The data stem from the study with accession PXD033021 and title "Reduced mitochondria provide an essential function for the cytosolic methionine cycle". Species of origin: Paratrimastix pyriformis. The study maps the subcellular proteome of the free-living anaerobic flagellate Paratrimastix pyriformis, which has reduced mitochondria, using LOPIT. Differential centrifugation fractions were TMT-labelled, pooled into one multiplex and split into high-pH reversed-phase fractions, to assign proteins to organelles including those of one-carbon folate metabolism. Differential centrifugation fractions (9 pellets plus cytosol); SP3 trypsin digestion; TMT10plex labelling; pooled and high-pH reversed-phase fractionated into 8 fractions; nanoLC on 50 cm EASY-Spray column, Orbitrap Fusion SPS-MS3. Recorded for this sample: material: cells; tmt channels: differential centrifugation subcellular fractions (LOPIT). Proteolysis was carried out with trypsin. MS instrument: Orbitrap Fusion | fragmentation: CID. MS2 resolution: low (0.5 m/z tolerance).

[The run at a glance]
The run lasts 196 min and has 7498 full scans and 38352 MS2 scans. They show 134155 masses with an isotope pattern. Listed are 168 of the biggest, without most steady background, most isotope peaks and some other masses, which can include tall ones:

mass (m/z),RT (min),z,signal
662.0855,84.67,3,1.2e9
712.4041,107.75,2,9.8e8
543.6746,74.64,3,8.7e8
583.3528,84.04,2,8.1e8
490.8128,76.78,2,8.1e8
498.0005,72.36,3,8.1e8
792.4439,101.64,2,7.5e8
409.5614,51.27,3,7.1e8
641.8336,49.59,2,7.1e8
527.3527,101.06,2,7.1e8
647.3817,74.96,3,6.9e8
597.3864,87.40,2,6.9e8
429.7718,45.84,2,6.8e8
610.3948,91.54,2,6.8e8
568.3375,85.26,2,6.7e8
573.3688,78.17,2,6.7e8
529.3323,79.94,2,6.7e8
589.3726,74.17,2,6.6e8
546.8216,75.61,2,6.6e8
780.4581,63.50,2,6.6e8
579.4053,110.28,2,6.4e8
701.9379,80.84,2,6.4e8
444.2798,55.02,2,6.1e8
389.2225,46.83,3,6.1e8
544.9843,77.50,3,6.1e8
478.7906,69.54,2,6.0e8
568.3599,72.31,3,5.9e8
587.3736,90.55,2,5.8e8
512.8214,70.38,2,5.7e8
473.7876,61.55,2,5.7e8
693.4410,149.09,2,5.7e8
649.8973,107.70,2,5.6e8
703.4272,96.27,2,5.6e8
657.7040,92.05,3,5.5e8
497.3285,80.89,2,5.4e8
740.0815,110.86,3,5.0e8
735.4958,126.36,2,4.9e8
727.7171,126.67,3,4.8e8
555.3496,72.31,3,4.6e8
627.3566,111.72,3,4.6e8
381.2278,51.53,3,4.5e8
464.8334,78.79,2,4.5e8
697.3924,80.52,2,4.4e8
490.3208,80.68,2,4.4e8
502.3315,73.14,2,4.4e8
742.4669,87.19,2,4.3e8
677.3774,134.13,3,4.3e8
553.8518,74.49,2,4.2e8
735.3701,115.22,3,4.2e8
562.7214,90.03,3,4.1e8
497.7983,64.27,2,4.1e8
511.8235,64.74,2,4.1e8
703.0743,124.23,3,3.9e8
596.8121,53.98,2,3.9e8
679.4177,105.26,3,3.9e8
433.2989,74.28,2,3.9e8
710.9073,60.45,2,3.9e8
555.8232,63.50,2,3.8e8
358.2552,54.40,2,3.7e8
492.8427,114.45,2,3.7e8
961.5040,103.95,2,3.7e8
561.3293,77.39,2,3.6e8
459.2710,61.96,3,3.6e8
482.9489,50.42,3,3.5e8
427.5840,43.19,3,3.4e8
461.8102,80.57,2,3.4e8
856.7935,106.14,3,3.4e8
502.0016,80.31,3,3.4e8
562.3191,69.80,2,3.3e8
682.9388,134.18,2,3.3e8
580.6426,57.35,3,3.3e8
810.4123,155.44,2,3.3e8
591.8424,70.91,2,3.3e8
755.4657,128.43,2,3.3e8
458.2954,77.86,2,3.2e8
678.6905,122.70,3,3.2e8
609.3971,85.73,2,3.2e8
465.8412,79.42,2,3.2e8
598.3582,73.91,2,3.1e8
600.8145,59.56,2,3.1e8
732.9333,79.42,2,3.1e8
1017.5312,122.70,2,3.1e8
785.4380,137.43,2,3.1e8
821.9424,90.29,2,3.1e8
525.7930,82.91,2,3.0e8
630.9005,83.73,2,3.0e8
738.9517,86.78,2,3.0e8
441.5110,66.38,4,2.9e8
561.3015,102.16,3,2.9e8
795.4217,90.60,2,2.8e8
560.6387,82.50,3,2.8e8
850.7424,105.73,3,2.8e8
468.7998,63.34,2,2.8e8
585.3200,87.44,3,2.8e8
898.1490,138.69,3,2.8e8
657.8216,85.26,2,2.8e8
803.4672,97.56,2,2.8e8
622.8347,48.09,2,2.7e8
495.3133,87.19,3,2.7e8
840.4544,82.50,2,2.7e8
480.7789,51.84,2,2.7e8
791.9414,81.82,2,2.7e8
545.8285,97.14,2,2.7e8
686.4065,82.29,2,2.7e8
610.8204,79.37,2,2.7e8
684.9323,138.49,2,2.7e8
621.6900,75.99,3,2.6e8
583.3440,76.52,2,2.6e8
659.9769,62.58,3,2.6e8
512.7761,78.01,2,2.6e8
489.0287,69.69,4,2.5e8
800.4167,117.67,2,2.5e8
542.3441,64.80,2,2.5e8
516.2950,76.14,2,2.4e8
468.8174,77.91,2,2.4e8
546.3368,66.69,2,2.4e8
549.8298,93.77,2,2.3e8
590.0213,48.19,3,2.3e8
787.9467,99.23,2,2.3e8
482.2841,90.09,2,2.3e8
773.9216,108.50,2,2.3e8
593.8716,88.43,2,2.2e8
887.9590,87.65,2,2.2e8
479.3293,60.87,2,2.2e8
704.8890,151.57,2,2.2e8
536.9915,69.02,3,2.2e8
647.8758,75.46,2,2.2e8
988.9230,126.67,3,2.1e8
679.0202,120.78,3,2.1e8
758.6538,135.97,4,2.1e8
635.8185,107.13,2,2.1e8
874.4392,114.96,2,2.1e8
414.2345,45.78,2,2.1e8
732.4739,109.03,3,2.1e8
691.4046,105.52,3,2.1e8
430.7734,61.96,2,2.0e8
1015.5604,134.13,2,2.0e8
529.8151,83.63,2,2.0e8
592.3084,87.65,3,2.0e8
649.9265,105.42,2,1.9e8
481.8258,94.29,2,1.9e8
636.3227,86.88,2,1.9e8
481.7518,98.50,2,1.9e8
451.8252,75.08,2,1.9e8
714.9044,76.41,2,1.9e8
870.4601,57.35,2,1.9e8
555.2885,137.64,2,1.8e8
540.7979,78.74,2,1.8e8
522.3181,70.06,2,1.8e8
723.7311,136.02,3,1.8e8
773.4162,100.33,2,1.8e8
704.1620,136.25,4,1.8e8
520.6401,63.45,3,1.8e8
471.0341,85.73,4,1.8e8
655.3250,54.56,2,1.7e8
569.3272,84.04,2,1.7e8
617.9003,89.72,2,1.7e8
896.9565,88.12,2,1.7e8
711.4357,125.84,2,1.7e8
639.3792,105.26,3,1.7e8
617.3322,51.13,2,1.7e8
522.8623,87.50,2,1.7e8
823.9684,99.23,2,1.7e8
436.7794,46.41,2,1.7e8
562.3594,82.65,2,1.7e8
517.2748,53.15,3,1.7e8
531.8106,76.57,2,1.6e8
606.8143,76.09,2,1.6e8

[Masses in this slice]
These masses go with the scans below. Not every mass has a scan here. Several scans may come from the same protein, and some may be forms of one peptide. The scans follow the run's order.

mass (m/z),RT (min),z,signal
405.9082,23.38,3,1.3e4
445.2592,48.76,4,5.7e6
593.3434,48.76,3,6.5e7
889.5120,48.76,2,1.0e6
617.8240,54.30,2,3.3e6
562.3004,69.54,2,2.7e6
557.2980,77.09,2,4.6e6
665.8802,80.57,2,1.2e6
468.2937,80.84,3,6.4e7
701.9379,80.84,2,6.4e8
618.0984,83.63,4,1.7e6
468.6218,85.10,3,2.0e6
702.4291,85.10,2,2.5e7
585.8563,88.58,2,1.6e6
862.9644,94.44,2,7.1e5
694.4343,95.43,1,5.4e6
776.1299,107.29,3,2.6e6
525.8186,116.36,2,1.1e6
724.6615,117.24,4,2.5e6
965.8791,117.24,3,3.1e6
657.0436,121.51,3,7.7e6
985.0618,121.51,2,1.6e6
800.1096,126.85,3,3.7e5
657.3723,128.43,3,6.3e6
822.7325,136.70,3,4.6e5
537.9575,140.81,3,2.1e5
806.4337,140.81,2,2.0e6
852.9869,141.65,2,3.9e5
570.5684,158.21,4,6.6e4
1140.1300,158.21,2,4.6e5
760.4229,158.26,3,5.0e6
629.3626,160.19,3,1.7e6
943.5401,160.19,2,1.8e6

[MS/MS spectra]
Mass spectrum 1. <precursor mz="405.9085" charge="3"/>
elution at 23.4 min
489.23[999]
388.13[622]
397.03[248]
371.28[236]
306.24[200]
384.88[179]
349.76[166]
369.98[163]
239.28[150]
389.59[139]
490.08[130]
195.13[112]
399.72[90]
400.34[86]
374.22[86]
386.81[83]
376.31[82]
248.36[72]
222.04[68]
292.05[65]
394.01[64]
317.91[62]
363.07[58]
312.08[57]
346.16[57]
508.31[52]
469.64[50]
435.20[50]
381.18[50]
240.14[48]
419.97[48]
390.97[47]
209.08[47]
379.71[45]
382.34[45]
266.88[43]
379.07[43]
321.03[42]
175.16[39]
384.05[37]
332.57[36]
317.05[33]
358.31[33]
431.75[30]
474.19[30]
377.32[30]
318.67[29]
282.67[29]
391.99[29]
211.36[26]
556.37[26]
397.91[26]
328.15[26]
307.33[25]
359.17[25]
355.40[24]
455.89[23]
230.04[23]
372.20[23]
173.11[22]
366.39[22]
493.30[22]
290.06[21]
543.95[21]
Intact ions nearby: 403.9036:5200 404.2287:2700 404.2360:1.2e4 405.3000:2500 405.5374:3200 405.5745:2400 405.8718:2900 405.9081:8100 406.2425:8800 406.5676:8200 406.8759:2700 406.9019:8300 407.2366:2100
Assignment: no reliable match

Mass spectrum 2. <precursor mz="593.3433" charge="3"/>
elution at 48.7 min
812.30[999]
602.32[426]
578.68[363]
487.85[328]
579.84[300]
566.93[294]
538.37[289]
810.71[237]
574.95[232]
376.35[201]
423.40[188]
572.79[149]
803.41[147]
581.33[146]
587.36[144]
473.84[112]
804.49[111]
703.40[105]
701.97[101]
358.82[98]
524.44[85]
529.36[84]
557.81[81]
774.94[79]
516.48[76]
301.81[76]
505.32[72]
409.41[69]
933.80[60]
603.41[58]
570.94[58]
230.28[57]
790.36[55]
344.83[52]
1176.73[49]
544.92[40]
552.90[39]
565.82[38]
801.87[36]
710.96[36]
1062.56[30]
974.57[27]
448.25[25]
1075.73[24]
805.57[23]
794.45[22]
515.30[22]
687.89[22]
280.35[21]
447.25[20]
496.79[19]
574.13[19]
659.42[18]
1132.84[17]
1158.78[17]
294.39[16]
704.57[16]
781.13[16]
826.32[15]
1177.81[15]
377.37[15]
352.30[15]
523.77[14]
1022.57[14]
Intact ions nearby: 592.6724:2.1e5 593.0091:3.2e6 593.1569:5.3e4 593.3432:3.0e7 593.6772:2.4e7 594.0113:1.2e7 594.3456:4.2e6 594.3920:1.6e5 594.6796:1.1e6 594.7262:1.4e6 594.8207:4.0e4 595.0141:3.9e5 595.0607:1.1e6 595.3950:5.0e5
Assignment: (tmt)-K(tmt)EEETTPEK(tmt) - 0.99
From: 40S ribosomal protein S25 (PAPYR_1812, A0ABQ8UUD8)
Labelled peaks: [(301.81, "y3++"), (358.82, "b2++"), (376.35, "y1"), (377.37, "y1 M+1"), (423.40, "b3++"), (487.85, "b4++"), (505.32, "y2"), (529.36, "b5-H2O++"), (538.37, "b5++"), (602.32, "y3"), (603.41, "y3 M+1"), (701.97, "b8++"), (703.40, "y4"), (704.57, "y4 M+1"), (974.57, "b4"), (1062.56, "y7"), (1075.73, "b5"), (1176.73, "b6"), (1177.81, "b6 M+1")]

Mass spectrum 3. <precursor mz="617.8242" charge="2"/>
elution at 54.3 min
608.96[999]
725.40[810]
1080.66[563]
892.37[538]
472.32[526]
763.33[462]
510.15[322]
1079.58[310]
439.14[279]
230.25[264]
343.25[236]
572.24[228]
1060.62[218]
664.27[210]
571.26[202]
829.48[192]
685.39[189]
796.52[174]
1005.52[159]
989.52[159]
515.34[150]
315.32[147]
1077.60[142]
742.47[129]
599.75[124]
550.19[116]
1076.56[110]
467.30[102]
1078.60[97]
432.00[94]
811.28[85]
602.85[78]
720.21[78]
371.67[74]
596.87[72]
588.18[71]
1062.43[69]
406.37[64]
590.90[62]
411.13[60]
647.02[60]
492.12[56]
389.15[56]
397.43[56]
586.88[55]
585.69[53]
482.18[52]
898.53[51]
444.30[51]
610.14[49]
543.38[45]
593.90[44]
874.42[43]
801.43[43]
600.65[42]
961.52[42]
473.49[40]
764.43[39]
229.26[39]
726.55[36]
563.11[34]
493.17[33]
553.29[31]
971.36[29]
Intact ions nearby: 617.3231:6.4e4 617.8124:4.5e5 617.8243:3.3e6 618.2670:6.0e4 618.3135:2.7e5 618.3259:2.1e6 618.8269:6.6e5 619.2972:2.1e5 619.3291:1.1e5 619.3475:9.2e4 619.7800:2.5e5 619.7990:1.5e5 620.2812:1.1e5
Assignment: (tmt)-LQ(deam)VNGSC(cam)AR - 0.99
From: 40S ribosomal protein S25 (PAPYR_1812, A0ABQ8UUD8)
Labelled peaks: [(315.32, "a1"), (343.25, "b1"), (389.15, "y3-NH3"), (444.30, "a2"), (472.32, "b2"), (473.49, "b2 M+1"), (543.38, "a3"), (550.19, "y5"), (553.29, "b3-H2O"), (571.26, "b3"), (608.96, "prec-H2O++"), (664.27, "y6"), (685.39, "b4"), (725.40, "b5-NH3"), (726.55, "b5-NH3 M+1"), (742.47, "b5"), (763.33, "y7"), (764.43, "y7 M+1"), (801.43, "a6"), (829.48, "b6"), (874.42, "y8-H2O"), (892.37, "y8"), (961.52, "a7"), (989.52, "b7"), (1060.62, "b8")]

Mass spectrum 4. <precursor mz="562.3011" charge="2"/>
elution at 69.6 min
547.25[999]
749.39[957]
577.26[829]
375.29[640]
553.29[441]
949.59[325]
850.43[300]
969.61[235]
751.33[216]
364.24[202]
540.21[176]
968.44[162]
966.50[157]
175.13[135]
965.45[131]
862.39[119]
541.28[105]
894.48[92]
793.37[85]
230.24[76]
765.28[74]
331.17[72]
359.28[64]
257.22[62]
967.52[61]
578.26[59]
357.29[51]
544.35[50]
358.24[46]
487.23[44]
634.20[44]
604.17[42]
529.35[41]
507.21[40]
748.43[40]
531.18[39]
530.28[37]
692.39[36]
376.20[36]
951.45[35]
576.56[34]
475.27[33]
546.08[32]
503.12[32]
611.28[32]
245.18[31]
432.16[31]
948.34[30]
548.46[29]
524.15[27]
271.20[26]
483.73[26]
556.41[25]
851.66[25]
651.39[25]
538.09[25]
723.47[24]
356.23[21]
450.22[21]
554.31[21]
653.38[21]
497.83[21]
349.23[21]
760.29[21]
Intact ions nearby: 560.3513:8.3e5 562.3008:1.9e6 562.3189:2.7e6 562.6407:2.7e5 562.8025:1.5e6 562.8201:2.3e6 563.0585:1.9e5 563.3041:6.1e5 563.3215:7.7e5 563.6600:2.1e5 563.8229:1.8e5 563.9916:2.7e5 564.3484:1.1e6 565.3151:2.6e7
Assignment: (tmt)-EQFDLSR - 0.99
From: Signal peptidase complex subunit 3 (PAPYR_10384, A0ABQ8UBW0)
Labelled peaks: [(175.13, "y1"), (245.18, "y2-NH3"), (331.17, "a1"), (357.29, "y3-H2O"), (359.28, "b1"), (375.29, "y3"), (376.20, "y3 M+1"), (487.23, "b2"), (553.29, "prec-H2O++"), (748.43, "y6-NH3"), (749.39, "b4"), (765.28, "y6"), (862.39, "b5"), (949.59, "b6")]

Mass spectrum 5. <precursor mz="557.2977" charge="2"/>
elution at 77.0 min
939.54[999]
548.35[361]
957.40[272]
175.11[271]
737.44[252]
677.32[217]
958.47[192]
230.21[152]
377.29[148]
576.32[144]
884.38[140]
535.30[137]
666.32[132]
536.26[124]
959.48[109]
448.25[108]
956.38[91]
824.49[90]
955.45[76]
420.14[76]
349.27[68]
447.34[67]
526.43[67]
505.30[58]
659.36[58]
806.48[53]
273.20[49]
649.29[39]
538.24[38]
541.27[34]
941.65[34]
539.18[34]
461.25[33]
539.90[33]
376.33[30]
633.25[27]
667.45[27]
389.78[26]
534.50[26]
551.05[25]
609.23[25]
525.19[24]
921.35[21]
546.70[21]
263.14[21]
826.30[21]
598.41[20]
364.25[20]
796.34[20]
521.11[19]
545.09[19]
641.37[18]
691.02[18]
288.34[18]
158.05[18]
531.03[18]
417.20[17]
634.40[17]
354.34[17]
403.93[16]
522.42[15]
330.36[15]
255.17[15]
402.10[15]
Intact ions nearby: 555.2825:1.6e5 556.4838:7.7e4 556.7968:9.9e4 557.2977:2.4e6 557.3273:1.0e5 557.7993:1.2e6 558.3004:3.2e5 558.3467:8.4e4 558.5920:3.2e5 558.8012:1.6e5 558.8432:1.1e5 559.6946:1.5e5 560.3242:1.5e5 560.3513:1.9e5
Assignment: (tmt)-FAGATFDR - 0.99
From: Probable imidazolonepropionase (PAPYR_72, A0ABQ8UUS8)
Labelled peaks: [(175.11, "y1"), (273.20, "y2-NH3"), (349.27, "a1"), (377.29, "b1"), (448.25, "b2"), (505.30, "b3"), (538.24, "y4"), (548.35, "prec-H2O++"), (576.32, "b4"), (609.23, "y5"), (649.29, "y6-NH3"), (659.36, "b5-H2O"), (666.32, "y6"), (667.45, "y6 M+1"), (677.32, "b5"), (737.44, "y7"), (806.48, "b6-H2O"), (824.49, "b6"), (939.54, "b7")]

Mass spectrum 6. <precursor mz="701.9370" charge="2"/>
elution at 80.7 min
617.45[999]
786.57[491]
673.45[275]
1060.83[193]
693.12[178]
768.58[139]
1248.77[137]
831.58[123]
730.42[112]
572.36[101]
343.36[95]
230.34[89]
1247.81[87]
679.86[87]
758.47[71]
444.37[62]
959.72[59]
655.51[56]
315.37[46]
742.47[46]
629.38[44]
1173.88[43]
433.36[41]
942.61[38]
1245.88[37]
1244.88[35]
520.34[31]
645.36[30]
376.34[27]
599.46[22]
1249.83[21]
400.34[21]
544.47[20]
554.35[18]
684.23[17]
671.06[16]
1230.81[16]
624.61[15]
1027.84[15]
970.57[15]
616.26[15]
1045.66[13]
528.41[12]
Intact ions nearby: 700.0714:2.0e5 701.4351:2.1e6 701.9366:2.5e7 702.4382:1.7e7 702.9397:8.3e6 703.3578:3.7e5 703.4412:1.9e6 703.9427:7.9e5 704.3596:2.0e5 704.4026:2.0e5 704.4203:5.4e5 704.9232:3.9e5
Assignment: (tmt)-LTQTIPSGK(tmt) - 0.99
From: 40S ribosomal protein S25 (PAPYR_1812, A0ABQ8UUD8)
Labelled peaks: [(315.37, "a1"), (343.36, "b1"), (376.34, "y1"), (433.36, "y2"), (444.37, "b2"), (520.34, "y3"), (544.47, "a3"), (572.36, "b3"), (599.46, "y4-H2O"), (617.45, "y4"), (655.51, "b4-H2O"), (673.45, "b4"), (693.12, "prec-H2O++"), (730.42, "y5"), (758.47, "a5"), (768.58, "b5-H2O"), (786.57, "b5"), (831.58, "y6"), (959.72, "y7"), (970.57, "b7"), (1060.83, "y8")]

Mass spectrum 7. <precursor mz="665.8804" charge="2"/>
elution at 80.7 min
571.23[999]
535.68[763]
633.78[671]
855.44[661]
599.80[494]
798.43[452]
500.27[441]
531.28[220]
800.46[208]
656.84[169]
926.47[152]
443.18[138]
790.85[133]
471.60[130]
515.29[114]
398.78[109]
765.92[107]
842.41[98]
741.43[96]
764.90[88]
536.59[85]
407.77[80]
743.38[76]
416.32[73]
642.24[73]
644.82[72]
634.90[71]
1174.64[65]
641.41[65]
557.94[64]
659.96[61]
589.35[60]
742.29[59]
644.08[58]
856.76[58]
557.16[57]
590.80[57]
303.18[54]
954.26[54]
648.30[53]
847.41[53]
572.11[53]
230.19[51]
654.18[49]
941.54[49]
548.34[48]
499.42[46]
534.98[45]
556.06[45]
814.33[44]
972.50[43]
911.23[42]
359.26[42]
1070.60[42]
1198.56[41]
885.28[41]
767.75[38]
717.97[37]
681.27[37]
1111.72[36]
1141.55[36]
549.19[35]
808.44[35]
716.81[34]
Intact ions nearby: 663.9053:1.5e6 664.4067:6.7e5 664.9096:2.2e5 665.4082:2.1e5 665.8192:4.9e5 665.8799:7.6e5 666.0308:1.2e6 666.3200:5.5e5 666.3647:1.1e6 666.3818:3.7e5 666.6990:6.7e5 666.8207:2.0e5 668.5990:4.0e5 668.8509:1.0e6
Assignment: (tmt)-EGDLVVVGASR - 0.95
From: Probable imidazolonepropionase (PAPYR_72, A0ABQ8UUS8)
Labelled peaks: [(359.26, "b1"), (416.32, "b2"), (531.28, "b3"), (656.84, "prec-H2O++"), (743.38, "b5"), (800.46, "y8"), (842.41, "b6"), (941.54, "b7"), (972.50, "y10")]

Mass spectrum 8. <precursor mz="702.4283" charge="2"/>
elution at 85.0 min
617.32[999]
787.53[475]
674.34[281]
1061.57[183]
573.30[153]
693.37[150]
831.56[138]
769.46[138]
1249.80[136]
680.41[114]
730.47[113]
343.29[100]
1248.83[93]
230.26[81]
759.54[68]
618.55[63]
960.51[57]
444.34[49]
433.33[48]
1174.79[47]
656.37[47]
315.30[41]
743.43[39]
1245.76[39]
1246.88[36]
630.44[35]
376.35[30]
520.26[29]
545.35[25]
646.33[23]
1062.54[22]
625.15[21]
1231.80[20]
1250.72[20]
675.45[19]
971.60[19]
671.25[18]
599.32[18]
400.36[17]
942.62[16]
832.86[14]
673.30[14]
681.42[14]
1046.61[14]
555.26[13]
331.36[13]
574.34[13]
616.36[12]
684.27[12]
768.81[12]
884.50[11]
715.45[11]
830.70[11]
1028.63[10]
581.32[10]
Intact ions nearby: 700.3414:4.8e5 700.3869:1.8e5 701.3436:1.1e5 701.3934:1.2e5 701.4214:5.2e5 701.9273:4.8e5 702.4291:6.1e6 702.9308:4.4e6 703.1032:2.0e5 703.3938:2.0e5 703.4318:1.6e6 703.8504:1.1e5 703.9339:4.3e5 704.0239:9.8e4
Compared with scan 6, the neutral mass is about 0.98 Da heavier. Shared peaks include scan 6's b1, b2, y1, y2, y3, y4, y5 and y6.
Assignment: (tmt)-LTQ(deam)TIPSGK(tmt) - 0.99
From: 40S ribosomal protein S25 (PAPYR_1812, A0ABQ8UUD8)
Labelled peaks: [(315.30, "a1"), (343.29, "b1"), (376.35, "y1"), (433.33, "y2"), (444.34, "b2"), (520.26, "y3"), (545.35, "a3"), (573.30, "b3"), (574.34, "b3 M+1"), (617.32, "y4"), (646.33, "a4"), (656.37, "b4-H2O"), (674.34, "b4"), (675.45, "b4 M+1"), (693.37, "prec-H2O++"), (730.47, "y5"), (759.54, "a5"), (769.46, "b5-H2O"), (787.53, "b5"), (831.56, "y6"), (884.50, "b6"), (960.51, "y7"), (971.60, "b7"), (1028.63, "b8"), (1061.57, "y8"), (1062.54, "y8 M+1")]

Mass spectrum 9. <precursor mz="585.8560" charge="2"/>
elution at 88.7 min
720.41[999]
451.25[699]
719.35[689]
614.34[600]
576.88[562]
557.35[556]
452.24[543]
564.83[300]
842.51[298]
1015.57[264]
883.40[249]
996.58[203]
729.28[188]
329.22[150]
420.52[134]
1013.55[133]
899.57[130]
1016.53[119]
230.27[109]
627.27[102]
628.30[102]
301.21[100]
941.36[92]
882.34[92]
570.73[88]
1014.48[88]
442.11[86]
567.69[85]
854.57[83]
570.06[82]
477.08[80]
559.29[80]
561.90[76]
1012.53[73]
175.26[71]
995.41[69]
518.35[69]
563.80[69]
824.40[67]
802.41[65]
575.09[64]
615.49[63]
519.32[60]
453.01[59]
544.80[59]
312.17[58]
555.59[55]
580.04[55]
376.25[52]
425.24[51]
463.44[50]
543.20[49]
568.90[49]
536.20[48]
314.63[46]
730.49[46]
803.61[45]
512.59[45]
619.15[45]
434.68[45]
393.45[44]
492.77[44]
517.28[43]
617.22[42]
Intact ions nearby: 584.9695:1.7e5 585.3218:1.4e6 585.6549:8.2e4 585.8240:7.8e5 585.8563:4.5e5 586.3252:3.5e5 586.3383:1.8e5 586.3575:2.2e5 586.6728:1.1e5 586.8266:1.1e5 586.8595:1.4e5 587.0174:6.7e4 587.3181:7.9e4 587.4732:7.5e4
Assignment: (tmt)-VLDATLGPR - 0.98
From: Exocyst complex component Sec6 (PAPYR_9640, A0ABQ8UBJ6)
Labelled peaks: [(301.21, "a1"), (312.17, "y3-NH3"), (329.22, "y3 or b1"), (425.24, "y4-NH3"), (557.35, "b3"), (576.88, "prec-H2O++"), (614.34, "y6"), (615.49, "y6 M+1"), (729.28, "y7 or b5"), (842.51, "y8 or b6"), (899.57, "b7"), (996.58, "b8")]

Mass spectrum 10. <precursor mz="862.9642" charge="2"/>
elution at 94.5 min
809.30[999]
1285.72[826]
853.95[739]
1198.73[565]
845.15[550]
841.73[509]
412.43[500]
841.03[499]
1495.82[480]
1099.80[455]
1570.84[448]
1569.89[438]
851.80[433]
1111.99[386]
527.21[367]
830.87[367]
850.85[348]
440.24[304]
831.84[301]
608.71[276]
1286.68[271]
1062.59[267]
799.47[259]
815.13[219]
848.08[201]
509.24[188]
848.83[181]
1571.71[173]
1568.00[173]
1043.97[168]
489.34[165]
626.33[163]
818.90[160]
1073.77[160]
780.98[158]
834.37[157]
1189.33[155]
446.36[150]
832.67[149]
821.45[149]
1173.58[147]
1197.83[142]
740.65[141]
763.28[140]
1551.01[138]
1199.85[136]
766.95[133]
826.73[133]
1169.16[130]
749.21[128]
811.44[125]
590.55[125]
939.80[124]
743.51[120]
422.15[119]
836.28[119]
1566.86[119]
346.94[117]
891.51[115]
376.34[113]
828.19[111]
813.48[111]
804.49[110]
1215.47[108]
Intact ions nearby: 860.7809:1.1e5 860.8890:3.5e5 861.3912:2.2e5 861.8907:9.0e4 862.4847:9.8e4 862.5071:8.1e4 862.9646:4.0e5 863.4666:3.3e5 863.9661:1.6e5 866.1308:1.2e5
Assignment: (tmt)-PISVNSSQMIYTR - 0.99
From: 40S ribosomal protein S25 (PAPYR_1812, A0ABQ8UUD8)
Labelled peaks: [(412.43, "a2"), (422.15, "y3-NH3 or b2-H2O"), (440.24, "b2"), (509.24, "b3-H2O"), (527.21, "b3"), (626.33, "b4"), (740.65, "b5"), (811.44, "y6"), (853.95, "prec-H2O++"), (1099.80, "y9"), (1173.58, "b9"), (1198.73, "y10"), (1199.85, "y10 M+1"), (1285.72, "y11"), (1551.01, "b12")]

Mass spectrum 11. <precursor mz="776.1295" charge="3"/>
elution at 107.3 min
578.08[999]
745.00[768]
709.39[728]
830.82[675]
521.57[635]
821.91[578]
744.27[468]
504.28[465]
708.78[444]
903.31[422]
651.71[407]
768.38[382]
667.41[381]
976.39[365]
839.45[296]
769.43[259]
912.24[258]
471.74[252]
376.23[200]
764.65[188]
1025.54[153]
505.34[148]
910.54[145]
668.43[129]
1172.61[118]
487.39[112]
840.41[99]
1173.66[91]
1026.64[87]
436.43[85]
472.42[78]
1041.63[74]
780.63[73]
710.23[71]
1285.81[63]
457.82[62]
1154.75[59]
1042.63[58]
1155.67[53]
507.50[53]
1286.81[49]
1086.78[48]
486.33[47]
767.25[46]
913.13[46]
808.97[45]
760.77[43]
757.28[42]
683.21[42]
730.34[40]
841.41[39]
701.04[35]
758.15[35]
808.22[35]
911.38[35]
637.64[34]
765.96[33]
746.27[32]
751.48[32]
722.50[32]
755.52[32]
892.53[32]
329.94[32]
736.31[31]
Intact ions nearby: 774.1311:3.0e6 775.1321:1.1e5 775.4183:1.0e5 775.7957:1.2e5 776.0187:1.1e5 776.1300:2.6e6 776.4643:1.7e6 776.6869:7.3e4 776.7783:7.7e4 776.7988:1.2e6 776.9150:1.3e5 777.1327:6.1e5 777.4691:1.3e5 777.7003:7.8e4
Assignment: (tmt)-K(tmt)AVNAVLFDAATYQK(tmt) - 0.99
From: 40S ribosomal protein S25 (PAPYR_1812, A0ABQ8UUD8)
Labelled peaks: [(376.23, "y1"), (436.43, "b4++"), (471.74, "b5++"), (486.33, "y2-H2O"), (504.28, "y2"), (505.34, "y2 M+1"), (521.57, "b6++"), (578.08, "b7++"), (651.71, "b8++"), (667.41, "y3"), (668.43, "y3 M+1"), (709.39, "b9++"), (744.27, "b10++"), (751.48, "y4-NH3"), (768.38, "y4"), (830.82, "b12++"), (839.45, "y5"), (840.41, "y5 M+1"), (892.53, "y6-H2O"), (910.54, "y6"), (911.38, "y6 M+1"), (912.24, "b13++"), (976.39, "b14++"), (1025.54, "y7"), (1026.64, "y7 M+1"), (1041.63, "b6"), (1042.63, "b6 M+1"), (1154.75, "b7"), (1155.67, "b7 M+1"), (1172.61, "y8"), (1173.66, "y8 M+1"), (1285.81, "y9"), (1286.81, "y9 M+1")]

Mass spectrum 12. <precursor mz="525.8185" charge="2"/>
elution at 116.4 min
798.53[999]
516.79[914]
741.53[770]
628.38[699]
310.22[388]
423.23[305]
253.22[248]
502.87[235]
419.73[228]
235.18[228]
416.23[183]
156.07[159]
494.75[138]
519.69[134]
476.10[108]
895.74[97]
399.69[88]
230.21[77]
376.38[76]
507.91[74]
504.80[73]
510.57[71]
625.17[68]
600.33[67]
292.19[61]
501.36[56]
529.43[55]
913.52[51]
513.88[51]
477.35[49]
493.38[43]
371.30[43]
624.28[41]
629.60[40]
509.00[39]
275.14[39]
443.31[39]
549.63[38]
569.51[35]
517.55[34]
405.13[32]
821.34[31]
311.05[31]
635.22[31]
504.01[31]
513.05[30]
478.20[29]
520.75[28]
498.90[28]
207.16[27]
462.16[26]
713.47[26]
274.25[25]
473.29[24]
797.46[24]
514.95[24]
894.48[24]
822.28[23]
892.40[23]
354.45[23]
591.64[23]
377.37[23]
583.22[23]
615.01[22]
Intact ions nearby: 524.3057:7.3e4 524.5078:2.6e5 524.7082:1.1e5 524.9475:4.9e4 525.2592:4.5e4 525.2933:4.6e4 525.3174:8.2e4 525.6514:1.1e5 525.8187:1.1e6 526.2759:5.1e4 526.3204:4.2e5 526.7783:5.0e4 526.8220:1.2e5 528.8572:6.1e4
Assignment: (tmt)-WLVIGPH - 0.99
From: Sister chromatid cohesion protein (PAPYR_11851, A0ABQ8U2Y3)
Labelled peaks: [(156.07, "y1"), (235.18, "y2-H2O"), (253.22, "y2"), (292.19, "y3-H2O"), (310.22, "y3"), (416.23, "b1"), (423.23, "y4"), (501.36, "a2"), (516.79, "prec-H2O++"), (529.43, "b2"), (600.33, "a3"), (628.38, "b3"), (713.47, "a4"), (741.53, "b4"), (798.53, "b5"), (895.74, "b6")]

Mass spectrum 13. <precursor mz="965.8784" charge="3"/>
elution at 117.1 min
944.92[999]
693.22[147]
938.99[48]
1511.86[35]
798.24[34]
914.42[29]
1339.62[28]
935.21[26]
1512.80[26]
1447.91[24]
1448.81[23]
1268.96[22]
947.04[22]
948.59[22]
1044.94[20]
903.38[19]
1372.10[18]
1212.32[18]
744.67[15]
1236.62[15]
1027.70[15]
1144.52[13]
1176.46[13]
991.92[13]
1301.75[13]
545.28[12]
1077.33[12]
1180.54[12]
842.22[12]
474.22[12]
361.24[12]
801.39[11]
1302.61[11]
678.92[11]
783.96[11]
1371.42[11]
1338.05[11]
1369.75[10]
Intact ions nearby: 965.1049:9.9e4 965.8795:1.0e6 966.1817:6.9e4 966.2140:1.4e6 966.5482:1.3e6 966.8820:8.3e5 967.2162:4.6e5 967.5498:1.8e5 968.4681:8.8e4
Assignment: (tmt)-MLAAQGLIK(tmt)PISVNSSQM(ox)IYTR - 0.90
From: 40S ribosomal protein S25 (PAPYR_1812, A0ABQ8UUD8)
Labelled peaks: [(693.22, "b9++"), (798.24, "b11++"), (935.21, "y14++"), (1511.86, "y13"), (1512.80, "y13 M+1")]

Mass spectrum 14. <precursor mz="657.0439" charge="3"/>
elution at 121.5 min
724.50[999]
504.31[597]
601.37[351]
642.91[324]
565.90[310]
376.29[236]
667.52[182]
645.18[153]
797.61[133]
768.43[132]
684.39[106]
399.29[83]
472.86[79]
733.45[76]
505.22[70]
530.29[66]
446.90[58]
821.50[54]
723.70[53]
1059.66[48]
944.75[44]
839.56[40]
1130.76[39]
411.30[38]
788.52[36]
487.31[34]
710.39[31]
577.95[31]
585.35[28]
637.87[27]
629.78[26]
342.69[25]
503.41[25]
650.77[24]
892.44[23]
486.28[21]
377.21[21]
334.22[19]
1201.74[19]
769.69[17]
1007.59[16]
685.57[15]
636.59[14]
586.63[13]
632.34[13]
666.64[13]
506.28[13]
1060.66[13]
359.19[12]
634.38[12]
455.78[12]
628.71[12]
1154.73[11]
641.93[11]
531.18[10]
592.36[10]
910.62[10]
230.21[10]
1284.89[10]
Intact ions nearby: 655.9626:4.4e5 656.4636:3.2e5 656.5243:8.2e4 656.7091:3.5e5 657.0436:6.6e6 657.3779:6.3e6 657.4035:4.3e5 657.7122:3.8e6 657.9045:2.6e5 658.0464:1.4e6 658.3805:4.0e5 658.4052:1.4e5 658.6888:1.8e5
Compared with scan 11, the neutral mass is about 357.26 Da lighter. The peaks in common include scan 11's y1, y2, y3, y4 and y5. Moved by the same mass, divided by the ion's charge: that scan's b6 to 684.39 (b5 here), b7++ to 399.29 (b6++ here), b8++ to 472.86 (b7++ here), b9++ to 530.29 (b8++ here), b10++ to 565.90 (b9++ here).
Assignment: (tmt)-AVNAVLFDAATYQK(tmt) - 0.99
From: 40S ribosomal protein S25 (PAPYR_1812, A0ABQ8UUD8)
Labelled peaks: [(376.29, "y1"), (377.21, "y1 M+1"), (399.29, "b6++"), (472.86, "b7++"), (487.31, "y2-NH3"), (504.31, "y2"), (505.22, "y2 M+1"), (530.29, "b8++"), (565.90, "b9++"), (577.95, "y8-H2O++"), (585.35, "b4"), (601.37, "b10++"), (642.91, "b11-H2O++ or y9++"), (667.52, "y3"), (684.39, "b5"), (685.57, "b5 M+1"), (724.50, "b12-H2O++"), (733.45, "b12++"), (768.43, "y4"), (788.52, "b13-H2O++"), (797.61, "b6 or b13++"), (821.50, "y5-H2O"), (839.56, "y5"), (892.44, "y6-H2O"), (944.75, "b7"), (1059.66, "b8"), (1060.66, "b8 M+1"), (1130.76, "b9"), (1201.74, "b10")]

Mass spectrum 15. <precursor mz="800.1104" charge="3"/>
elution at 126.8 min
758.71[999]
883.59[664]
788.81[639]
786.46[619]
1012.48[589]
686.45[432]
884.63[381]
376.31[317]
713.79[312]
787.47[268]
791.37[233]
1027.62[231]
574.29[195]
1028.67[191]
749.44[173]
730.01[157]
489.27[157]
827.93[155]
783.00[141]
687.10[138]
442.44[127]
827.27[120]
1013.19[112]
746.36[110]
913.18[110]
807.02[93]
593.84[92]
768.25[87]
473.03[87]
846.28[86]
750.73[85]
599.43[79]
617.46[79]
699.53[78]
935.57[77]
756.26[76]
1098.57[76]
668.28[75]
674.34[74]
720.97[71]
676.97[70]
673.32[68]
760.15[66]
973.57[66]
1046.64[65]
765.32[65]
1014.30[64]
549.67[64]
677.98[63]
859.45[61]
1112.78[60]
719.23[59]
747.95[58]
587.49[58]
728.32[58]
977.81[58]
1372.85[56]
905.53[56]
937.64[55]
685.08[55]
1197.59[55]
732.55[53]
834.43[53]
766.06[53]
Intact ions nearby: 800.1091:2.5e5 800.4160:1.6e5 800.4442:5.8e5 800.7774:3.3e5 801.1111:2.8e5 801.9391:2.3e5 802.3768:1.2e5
Assignment: (tmt)-LLMAQPGSPNNYPLVTQAVR - 0.99
From: Uncharacterized protein (PAPYR_8934, A0ABQ8UE79)
Labelled peaks: [(442.44, "y8++ or b6++"), (574.29, "y5"), (587.49, "b3"), (673.32, "y6"), (676.97, "b11++"), (686.45, "y12++"), (720.97, "y13-H2O++"), (730.01, "y13++"), (749.44, "b12-H2O++ or y14-H2O++"), (758.71, "y14++ or b12++"), (786.46, "y7 or b5"), (807.02, "y15++ or b13++"), (883.59, "y8 or b6"), (913.18, "b15++"), (1027.62, "b8"), (1046.64, "y9"), (1112.78, "b19++")]

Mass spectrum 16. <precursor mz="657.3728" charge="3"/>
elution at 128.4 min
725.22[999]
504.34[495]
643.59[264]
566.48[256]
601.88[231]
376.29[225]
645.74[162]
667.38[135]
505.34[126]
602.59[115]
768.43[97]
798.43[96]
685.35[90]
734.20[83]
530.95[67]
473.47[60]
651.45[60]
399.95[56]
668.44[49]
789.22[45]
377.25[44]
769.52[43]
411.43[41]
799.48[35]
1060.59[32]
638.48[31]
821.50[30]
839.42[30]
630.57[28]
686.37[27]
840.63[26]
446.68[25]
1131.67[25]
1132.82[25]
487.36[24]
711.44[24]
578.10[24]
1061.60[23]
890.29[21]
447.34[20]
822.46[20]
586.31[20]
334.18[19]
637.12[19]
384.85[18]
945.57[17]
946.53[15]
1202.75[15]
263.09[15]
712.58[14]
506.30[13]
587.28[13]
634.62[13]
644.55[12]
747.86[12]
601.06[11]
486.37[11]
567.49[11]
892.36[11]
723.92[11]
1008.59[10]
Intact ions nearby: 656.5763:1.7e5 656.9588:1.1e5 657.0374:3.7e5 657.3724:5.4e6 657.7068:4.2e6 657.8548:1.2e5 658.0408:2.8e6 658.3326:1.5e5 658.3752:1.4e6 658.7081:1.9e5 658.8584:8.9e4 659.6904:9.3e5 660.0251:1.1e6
Relative to scan 14, the neutral mass is about 0.99 Da heavier. Recurring here: scan 14's y1, y2, y3, y4 and y5.
Assignment: (tmt)-AVN(deam)AVLFDAATYQK(tmt) - 0.95
From: 40S ribosomal protein S25 (PAPYR_1812, A0ABQ8UUD8)
Labelled peaks: [(376.29, "y1"), (377.25, "y1 M+1"), (473.47, "b7++"), (504.34, "y2"), (505.34, "y2 M+1"), (530.95, "b8++"), (566.48, "b9++"), (601.88, "b10++"), (643.59, "y9++ or b11-H2O++"), (651.45, "prec-H2O+++"), (667.38, "y3"), (685.35, "b5"), (686.37, "b5 M+1"), (725.22, "b12-H2O++"), (734.20, "b12++"), (768.43, "y4"), (769.52, "y4 M+1"), (798.43, "b6"), (799.48, "b6 M+1"), (821.50, "y5-H2O"), (822.46, "y5-H2O M+1"), (839.42, "y5"), (945.57, "b7"), (1060.59, "b8"), (1061.60, "b8 M+1"), (1131.67, "b9")]

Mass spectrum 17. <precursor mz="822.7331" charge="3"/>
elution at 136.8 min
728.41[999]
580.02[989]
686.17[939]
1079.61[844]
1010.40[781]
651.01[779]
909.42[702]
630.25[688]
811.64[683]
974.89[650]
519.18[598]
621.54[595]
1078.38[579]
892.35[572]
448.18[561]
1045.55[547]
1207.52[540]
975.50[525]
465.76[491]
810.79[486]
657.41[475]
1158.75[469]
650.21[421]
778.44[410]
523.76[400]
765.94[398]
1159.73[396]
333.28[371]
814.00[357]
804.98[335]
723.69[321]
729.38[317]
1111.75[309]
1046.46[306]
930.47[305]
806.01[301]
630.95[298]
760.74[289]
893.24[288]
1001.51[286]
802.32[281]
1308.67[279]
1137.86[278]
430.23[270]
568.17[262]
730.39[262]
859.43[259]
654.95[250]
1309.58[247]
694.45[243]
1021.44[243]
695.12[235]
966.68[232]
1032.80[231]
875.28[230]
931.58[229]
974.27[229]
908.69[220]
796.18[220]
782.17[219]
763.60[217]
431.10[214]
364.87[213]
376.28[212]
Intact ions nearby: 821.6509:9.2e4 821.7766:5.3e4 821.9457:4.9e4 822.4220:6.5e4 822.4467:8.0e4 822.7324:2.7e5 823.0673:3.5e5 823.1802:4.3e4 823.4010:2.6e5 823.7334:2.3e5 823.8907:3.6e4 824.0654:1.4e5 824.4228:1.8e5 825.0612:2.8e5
Assignment: (tmt)-ATIAAAMADITEGENQMADSAR - 0.99
From: Exocyst complex component Sec6 (PAPYR_9640, A0ABQ8UBJ6)
Labelled peaks: [(333.28, "y3"), (364.87, "b6++"), (430.23, "y4-H2O or b7++"), (448.18, "y4"), (519.18, "y5"), (621.54, "b11-H2O++"), (630.25, "b11++"), (650.21, "y6"), (654.95, "y12++"), (657.41, "b5"), (695.12, "b12++"), (723.69, "b13++"), (728.41, "b6"), (729.38, "b6 M+1"), (778.44, "y7"), (859.43, "b7"), (875.28, "y8-NH3"), (892.35, "y8"), (893.24, "y8 M+1"), (909.42, "b16++"), (930.47, "b8"), (931.58, "b8 M+1"), (974.89, "b17++"), (1010.40, "b18++"), (1021.44, "y9"), (1032.80, "y20++"), (1045.55, "b9"), (1046.46, "b9 M+1"), (1078.38, "y10"), (1158.75, "b10"), (1159.73, "b10 M+1"), (1207.52, "y11")]

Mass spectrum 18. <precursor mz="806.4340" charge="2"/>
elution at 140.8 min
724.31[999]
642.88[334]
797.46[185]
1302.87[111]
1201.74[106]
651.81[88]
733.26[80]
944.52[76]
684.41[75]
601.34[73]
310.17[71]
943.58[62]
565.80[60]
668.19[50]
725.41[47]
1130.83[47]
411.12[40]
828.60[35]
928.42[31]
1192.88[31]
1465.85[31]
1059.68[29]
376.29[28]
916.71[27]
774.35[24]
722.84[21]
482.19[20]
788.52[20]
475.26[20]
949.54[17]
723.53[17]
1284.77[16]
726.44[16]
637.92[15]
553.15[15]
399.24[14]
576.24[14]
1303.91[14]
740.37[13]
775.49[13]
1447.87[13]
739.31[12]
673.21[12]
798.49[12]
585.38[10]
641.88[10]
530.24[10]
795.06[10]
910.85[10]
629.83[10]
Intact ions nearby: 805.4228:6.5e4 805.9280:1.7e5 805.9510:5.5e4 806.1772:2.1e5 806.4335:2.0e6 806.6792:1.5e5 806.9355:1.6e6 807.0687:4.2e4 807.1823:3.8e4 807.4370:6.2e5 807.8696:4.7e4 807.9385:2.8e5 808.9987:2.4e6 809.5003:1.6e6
Compared with scan 14, this peptide measures about 357.26 Da lighter. The peaks in common include that scan's b5, b7, b8, b9 and b10. Shifted by that mass: that scan's y3 to 310.17 (y2 here), y4 to 411.12 (y3 here), y5 to 482.19 (y4 here).
Assignment: (tmt)-AVNAVLFDAATYQ - 0.99
From: 40S ribosomal protein S25 (PAPYR_1812, A0ABQ8UUD8)
Labelled peaks: [(310.17, "y2"), (411.12, "y3"), (482.19, "y4"), (668.19, "y6"), (684.41, "b5"), (916.71, "a7"), (928.42, "y8"), (944.52, "b7"), (1059.68, "b8"), (1130.83, "b9"), (1201.74, "b10"), (1302.87, "b11"), (1303.91, "b11 M+1"), (1465.85, "b12")]

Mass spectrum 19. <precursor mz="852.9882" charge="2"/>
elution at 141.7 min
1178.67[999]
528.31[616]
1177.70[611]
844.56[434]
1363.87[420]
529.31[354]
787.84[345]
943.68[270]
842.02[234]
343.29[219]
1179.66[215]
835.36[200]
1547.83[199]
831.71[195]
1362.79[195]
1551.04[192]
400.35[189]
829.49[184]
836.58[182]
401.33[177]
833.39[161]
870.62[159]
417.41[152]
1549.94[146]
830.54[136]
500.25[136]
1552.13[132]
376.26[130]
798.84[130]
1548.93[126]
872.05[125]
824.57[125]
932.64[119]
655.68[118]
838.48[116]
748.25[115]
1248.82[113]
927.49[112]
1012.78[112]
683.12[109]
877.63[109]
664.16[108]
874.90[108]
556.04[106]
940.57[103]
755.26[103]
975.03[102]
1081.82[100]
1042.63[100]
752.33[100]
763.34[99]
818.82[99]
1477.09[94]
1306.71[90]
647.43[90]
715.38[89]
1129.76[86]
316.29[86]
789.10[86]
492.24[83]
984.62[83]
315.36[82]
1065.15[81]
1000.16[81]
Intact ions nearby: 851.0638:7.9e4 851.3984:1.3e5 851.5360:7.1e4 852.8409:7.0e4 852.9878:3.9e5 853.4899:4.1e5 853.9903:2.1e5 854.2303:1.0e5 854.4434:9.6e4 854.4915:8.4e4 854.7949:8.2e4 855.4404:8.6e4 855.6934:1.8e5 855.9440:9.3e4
Assignment: (tmt)-LGQPGFIVSAMLSR - 0.75
From: MIC1 protein (PAPYR_3463, A0ABQ8USC5), if the peptide is right
Labelled peaks: [(315.36, "a1"), (343.29, "b1"), (400.35, "b2"), (528.31, "b3"), (763.34, "y7"), (829.49, "b6"), (1177.70, "y11"), (1362.79, "y13")]

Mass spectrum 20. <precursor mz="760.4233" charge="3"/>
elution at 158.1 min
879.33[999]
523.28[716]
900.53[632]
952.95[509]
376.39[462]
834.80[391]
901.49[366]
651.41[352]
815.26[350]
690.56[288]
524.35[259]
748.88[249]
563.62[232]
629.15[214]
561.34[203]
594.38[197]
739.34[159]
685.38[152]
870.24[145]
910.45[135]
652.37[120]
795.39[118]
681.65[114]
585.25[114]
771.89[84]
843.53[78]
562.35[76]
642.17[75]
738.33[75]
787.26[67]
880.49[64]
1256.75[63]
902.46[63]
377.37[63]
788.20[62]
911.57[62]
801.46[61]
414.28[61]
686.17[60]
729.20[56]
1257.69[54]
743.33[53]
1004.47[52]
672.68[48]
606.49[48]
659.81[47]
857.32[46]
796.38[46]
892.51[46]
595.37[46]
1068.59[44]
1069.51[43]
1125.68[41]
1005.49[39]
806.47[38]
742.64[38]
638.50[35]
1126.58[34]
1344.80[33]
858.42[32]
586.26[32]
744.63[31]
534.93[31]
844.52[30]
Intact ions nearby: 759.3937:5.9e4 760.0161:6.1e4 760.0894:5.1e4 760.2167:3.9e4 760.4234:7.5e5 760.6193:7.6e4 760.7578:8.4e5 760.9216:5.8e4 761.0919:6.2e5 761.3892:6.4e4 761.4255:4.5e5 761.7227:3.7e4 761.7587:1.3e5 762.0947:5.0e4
Assignment: (tmt)-ALFPEIPAGMLDGSGAFK(tmt) - 0.99
From: Hydrolase (PAPYR_5102, A0ABQ8UNH1)
Labelled peaks: [(376.39, "y1"), (377.37, "y1 M+1"), (414.28, "b2"), (523.28, "y2"), (524.35, "y2 M+1"), (561.34, "b3"), (562.35, "b3 M+1"), (563.62, "b9++"), (594.38, "y3"), (595.37, "y3 M+1"), (606.49, "y10++"), (629.15, "b10++"), (651.41, "y4"), (652.37, "y4 M+1"), (685.38, "b11++"), (690.56, "y12++"), (771.89, "b13++"), (795.39, "y6"), (796.38, "y6 M+1"), (815.26, "b14++"), (843.53, "b15++"), (870.24, "b16-H2O++"), (879.33, "b16++"), (892.51, "y7-H2O"), (900.53, "b6"), (901.49, "b6 M+1"), (910.45, "y7"), (911.57, "y7 M+1"), (952.95, "b17++"), (1068.59, "b8"), (1125.68, "b9"), (1126.58, "b9 M+1"), (1256.75, "b10"), (1257.69, "b10 M+1")]

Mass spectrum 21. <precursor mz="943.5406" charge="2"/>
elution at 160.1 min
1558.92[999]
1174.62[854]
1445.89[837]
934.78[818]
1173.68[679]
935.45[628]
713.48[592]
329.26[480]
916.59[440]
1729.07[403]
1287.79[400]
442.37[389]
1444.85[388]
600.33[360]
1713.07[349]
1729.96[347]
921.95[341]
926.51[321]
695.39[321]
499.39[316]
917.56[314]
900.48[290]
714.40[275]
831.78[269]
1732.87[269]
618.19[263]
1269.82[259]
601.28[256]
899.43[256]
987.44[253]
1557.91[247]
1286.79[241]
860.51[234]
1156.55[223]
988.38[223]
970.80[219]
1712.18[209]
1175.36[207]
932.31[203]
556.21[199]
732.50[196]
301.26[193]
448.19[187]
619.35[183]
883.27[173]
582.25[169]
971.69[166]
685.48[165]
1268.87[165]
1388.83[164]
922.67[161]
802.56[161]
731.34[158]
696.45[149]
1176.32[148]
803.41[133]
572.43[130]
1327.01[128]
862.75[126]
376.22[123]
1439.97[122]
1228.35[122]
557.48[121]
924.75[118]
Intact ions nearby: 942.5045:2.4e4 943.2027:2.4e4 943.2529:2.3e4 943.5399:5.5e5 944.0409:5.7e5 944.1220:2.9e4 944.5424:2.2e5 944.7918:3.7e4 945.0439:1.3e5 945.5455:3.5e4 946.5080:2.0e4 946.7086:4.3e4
Assignment: (tmt)-VLGTIWANALGLTGDR - 0.99
From: DUF1761 domain-containing protein (PAPYR_4325, A0ABQ8UK47)
Labelled peaks: [(301.26, "a1"), (329.26, "b1"), (442.37, "b2"), (448.19, "y4"), (499.39, "b3"), (572.43, "a4"), (600.33, "b4 or y6-H2O"), (685.48, "a5"), (713.48, "b5"), (731.34, "y7"), (802.56, "y8"), (899.43, "y9-NH3 or b6"), (916.59, "y9"), (917.56, "y9 M+1"), (934.78, "prec-H2O++"), (935.45, "prec-NH3++"), (970.80, "b7"), (971.69, "b7 M+1"), (987.44, "y10"), (1156.55, "y11-NH3"), (1173.68, "y11"), (1268.87, "b10"), (1286.79, "y12"), (1444.85, "y14"), (1557.91, "y15")]

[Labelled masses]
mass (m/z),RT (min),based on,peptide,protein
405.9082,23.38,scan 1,unknown,-
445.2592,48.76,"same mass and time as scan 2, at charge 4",(tmt)-K(tmt)EEETTPEK(tmt),40S ribosomal protein S25 (A0ABQ8UUD8)
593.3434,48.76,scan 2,(tmt)-K(tmt)EEETTPEK(tmt),40S ribosomal protein S25 (A0ABQ8UUD8)
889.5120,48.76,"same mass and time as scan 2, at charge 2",(tmt)-K(tmt)EEETTPEK(tmt),40S ribosomal protein S25 (A0ABQ8UUD8)
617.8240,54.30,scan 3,(tmt)-LQ(deam)VNGSC(cam)AR,40S ribosomal protein S25 (A0ABQ8UUD8)
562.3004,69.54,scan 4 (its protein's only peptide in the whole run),(tmt)-EQFDLSR,Signal peptidase complex subunit 3 (A0ABQ8UBW0) (rests on one peptide)
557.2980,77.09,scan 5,(tmt)-FAGATFDR,Probable imidazolonepropionase (A0ABQ8UUS8)
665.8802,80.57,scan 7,(tmt)-EGDLVVVGASR,Probable imidazolonepropionase (A0ABQ8UUS8)
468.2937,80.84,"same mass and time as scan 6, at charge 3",(tmt)-LTQTIPSGK(tmt),40S ribosomal protein S25 (A0ABQ8UUD8)
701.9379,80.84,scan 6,(tmt)-LTQTIPSGK(tmt),40S ribosomal protein S25 (A0ABQ8UUD8)
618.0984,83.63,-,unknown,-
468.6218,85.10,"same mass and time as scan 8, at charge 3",(tmt)-LTQ(deam)TIPSGK(tmt),40S ribosomal protein S25 (A0ABQ8UUD8)
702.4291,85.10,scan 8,(tmt)-LTQ(deam)TIPSGK(tmt),40S ribosomal protein S25 (A0ABQ8UUD8)
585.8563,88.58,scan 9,(tmt)-VLDATLGPR,Exocyst complex component Sec6 (A0ABQ8UBJ6)
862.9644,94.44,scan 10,(tmt)-PISVNSSQMIYTR,40S ribosomal protein S25 (A0ABQ8UUD8)
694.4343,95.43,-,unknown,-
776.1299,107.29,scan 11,(tmt)-K(tmt)AVNAVLFDAATYQK(tmt),40S ribosomal protein S25 (A0ABQ8UUD8)
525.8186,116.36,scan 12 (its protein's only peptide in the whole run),(tmt)-WLVIGPH,Sister chromatid cohesion protein (A0ABQ8U2Y3) (rests on one peptide)
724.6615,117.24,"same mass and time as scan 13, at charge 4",(tmt)-MLAAQGLIK(tmt)PISVNSSQM(ox)IYTR,40S ribosomal protein S25 (A0ABQ8UUD8)
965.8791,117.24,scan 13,(tmt)-MLAAQGLIK(tmt)PISVNSSQM(ox)IYTR,40S ribosomal protein S25 (A0ABQ8UUD8)
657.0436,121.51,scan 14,(tmt)-AVNAVLFDAATYQK(tmt),40S ribosomal protein S25 (A0ABQ8UUD8)
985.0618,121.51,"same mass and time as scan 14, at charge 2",(tmt)-AVNAVLFDAATYQK(tmt),40S ribosomal protein S25 (A0ABQ8UUD8)
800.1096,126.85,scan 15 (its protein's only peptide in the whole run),(tmt)-LLMAQPGSPNNYPLVTQAVR,Uncharacterized protein (A0ABQ8UE79) (rests on one peptide)
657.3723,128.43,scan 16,(tmt)-AVN(deam)AVLFDAATYQK(tmt),40S ribosomal protein S25 (A0ABQ8UUD8)
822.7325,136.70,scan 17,(tmt)-ATIAAAMADITEGENQMADSAR,Exocyst complex component Sec6 (A0ABQ8UBJ6)
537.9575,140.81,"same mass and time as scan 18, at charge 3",(tmt)-AVNAVLFDAATYQ,40S ribosomal protein S25 (A0ABQ8UUD8)
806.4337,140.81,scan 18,(tmt)-AVNAVLFDAATYQ,40S ribosomal protein S25 (A0ABQ8UUD8)
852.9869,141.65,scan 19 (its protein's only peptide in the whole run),(tmt)-LGQPGFIVSAMLSR (uncertain),"MIC1 protein (A0ABQ8USC5), if the peptide is right (rests on one peptide)"
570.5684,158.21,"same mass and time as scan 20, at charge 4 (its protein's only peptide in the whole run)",(tmt)-ALFPEIPAGMLDGSGAFK(tmt),Hydrolase (A0ABQ8UNH1) (rests on one peptide)
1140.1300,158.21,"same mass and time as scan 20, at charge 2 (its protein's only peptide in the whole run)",(tmt)-ALFPEIPAGMLDGSGAFK(tmt),Hydrolase (A0ABQ8UNH1) (rests on one peptide)
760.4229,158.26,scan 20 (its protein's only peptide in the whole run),(tmt)-ALFPEIPAGMLDGSGAFK(tmt),Hydrolase (A0ABQ8UNH1) (rests on one peptide)
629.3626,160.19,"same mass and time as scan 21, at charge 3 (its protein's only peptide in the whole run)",(tmt)-VLGTIWANALGLTGDR,DUF1761 domain-containing protein (A0ABQ8UK47) (rests on one peptide)
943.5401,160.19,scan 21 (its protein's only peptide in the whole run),(tmt)-VLGTIWANALGLTGDR,DUF1761 domain-containing protein (A0ABQ8UK47) (rests on one peptide)

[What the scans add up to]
- Scans 2, 3, 6, 8, 10, 11, 13, 14, 16 and 18: 8 peptides of 40S ribosomal protein S25 (PAPYR_1812, A0ABQ8UUD8). These scans cover residues 30-53, 64-72, 77-98 and 102-110 of its 112 residues.
- Scans 5 and 7: 2 peptides of Probable imidazolonepropionase (PAPYR_72, A0ABQ8UUS8). These scans cover residues 64-71 and 392-402 of its 426 residues.
- Scans 9 and 17: 2 peptides of Exocyst complex component Sec6 (PAPYR_9640, A0ABQ8UBJ6). These scans cover residues 577-585 and 722-743 of its 804 residues.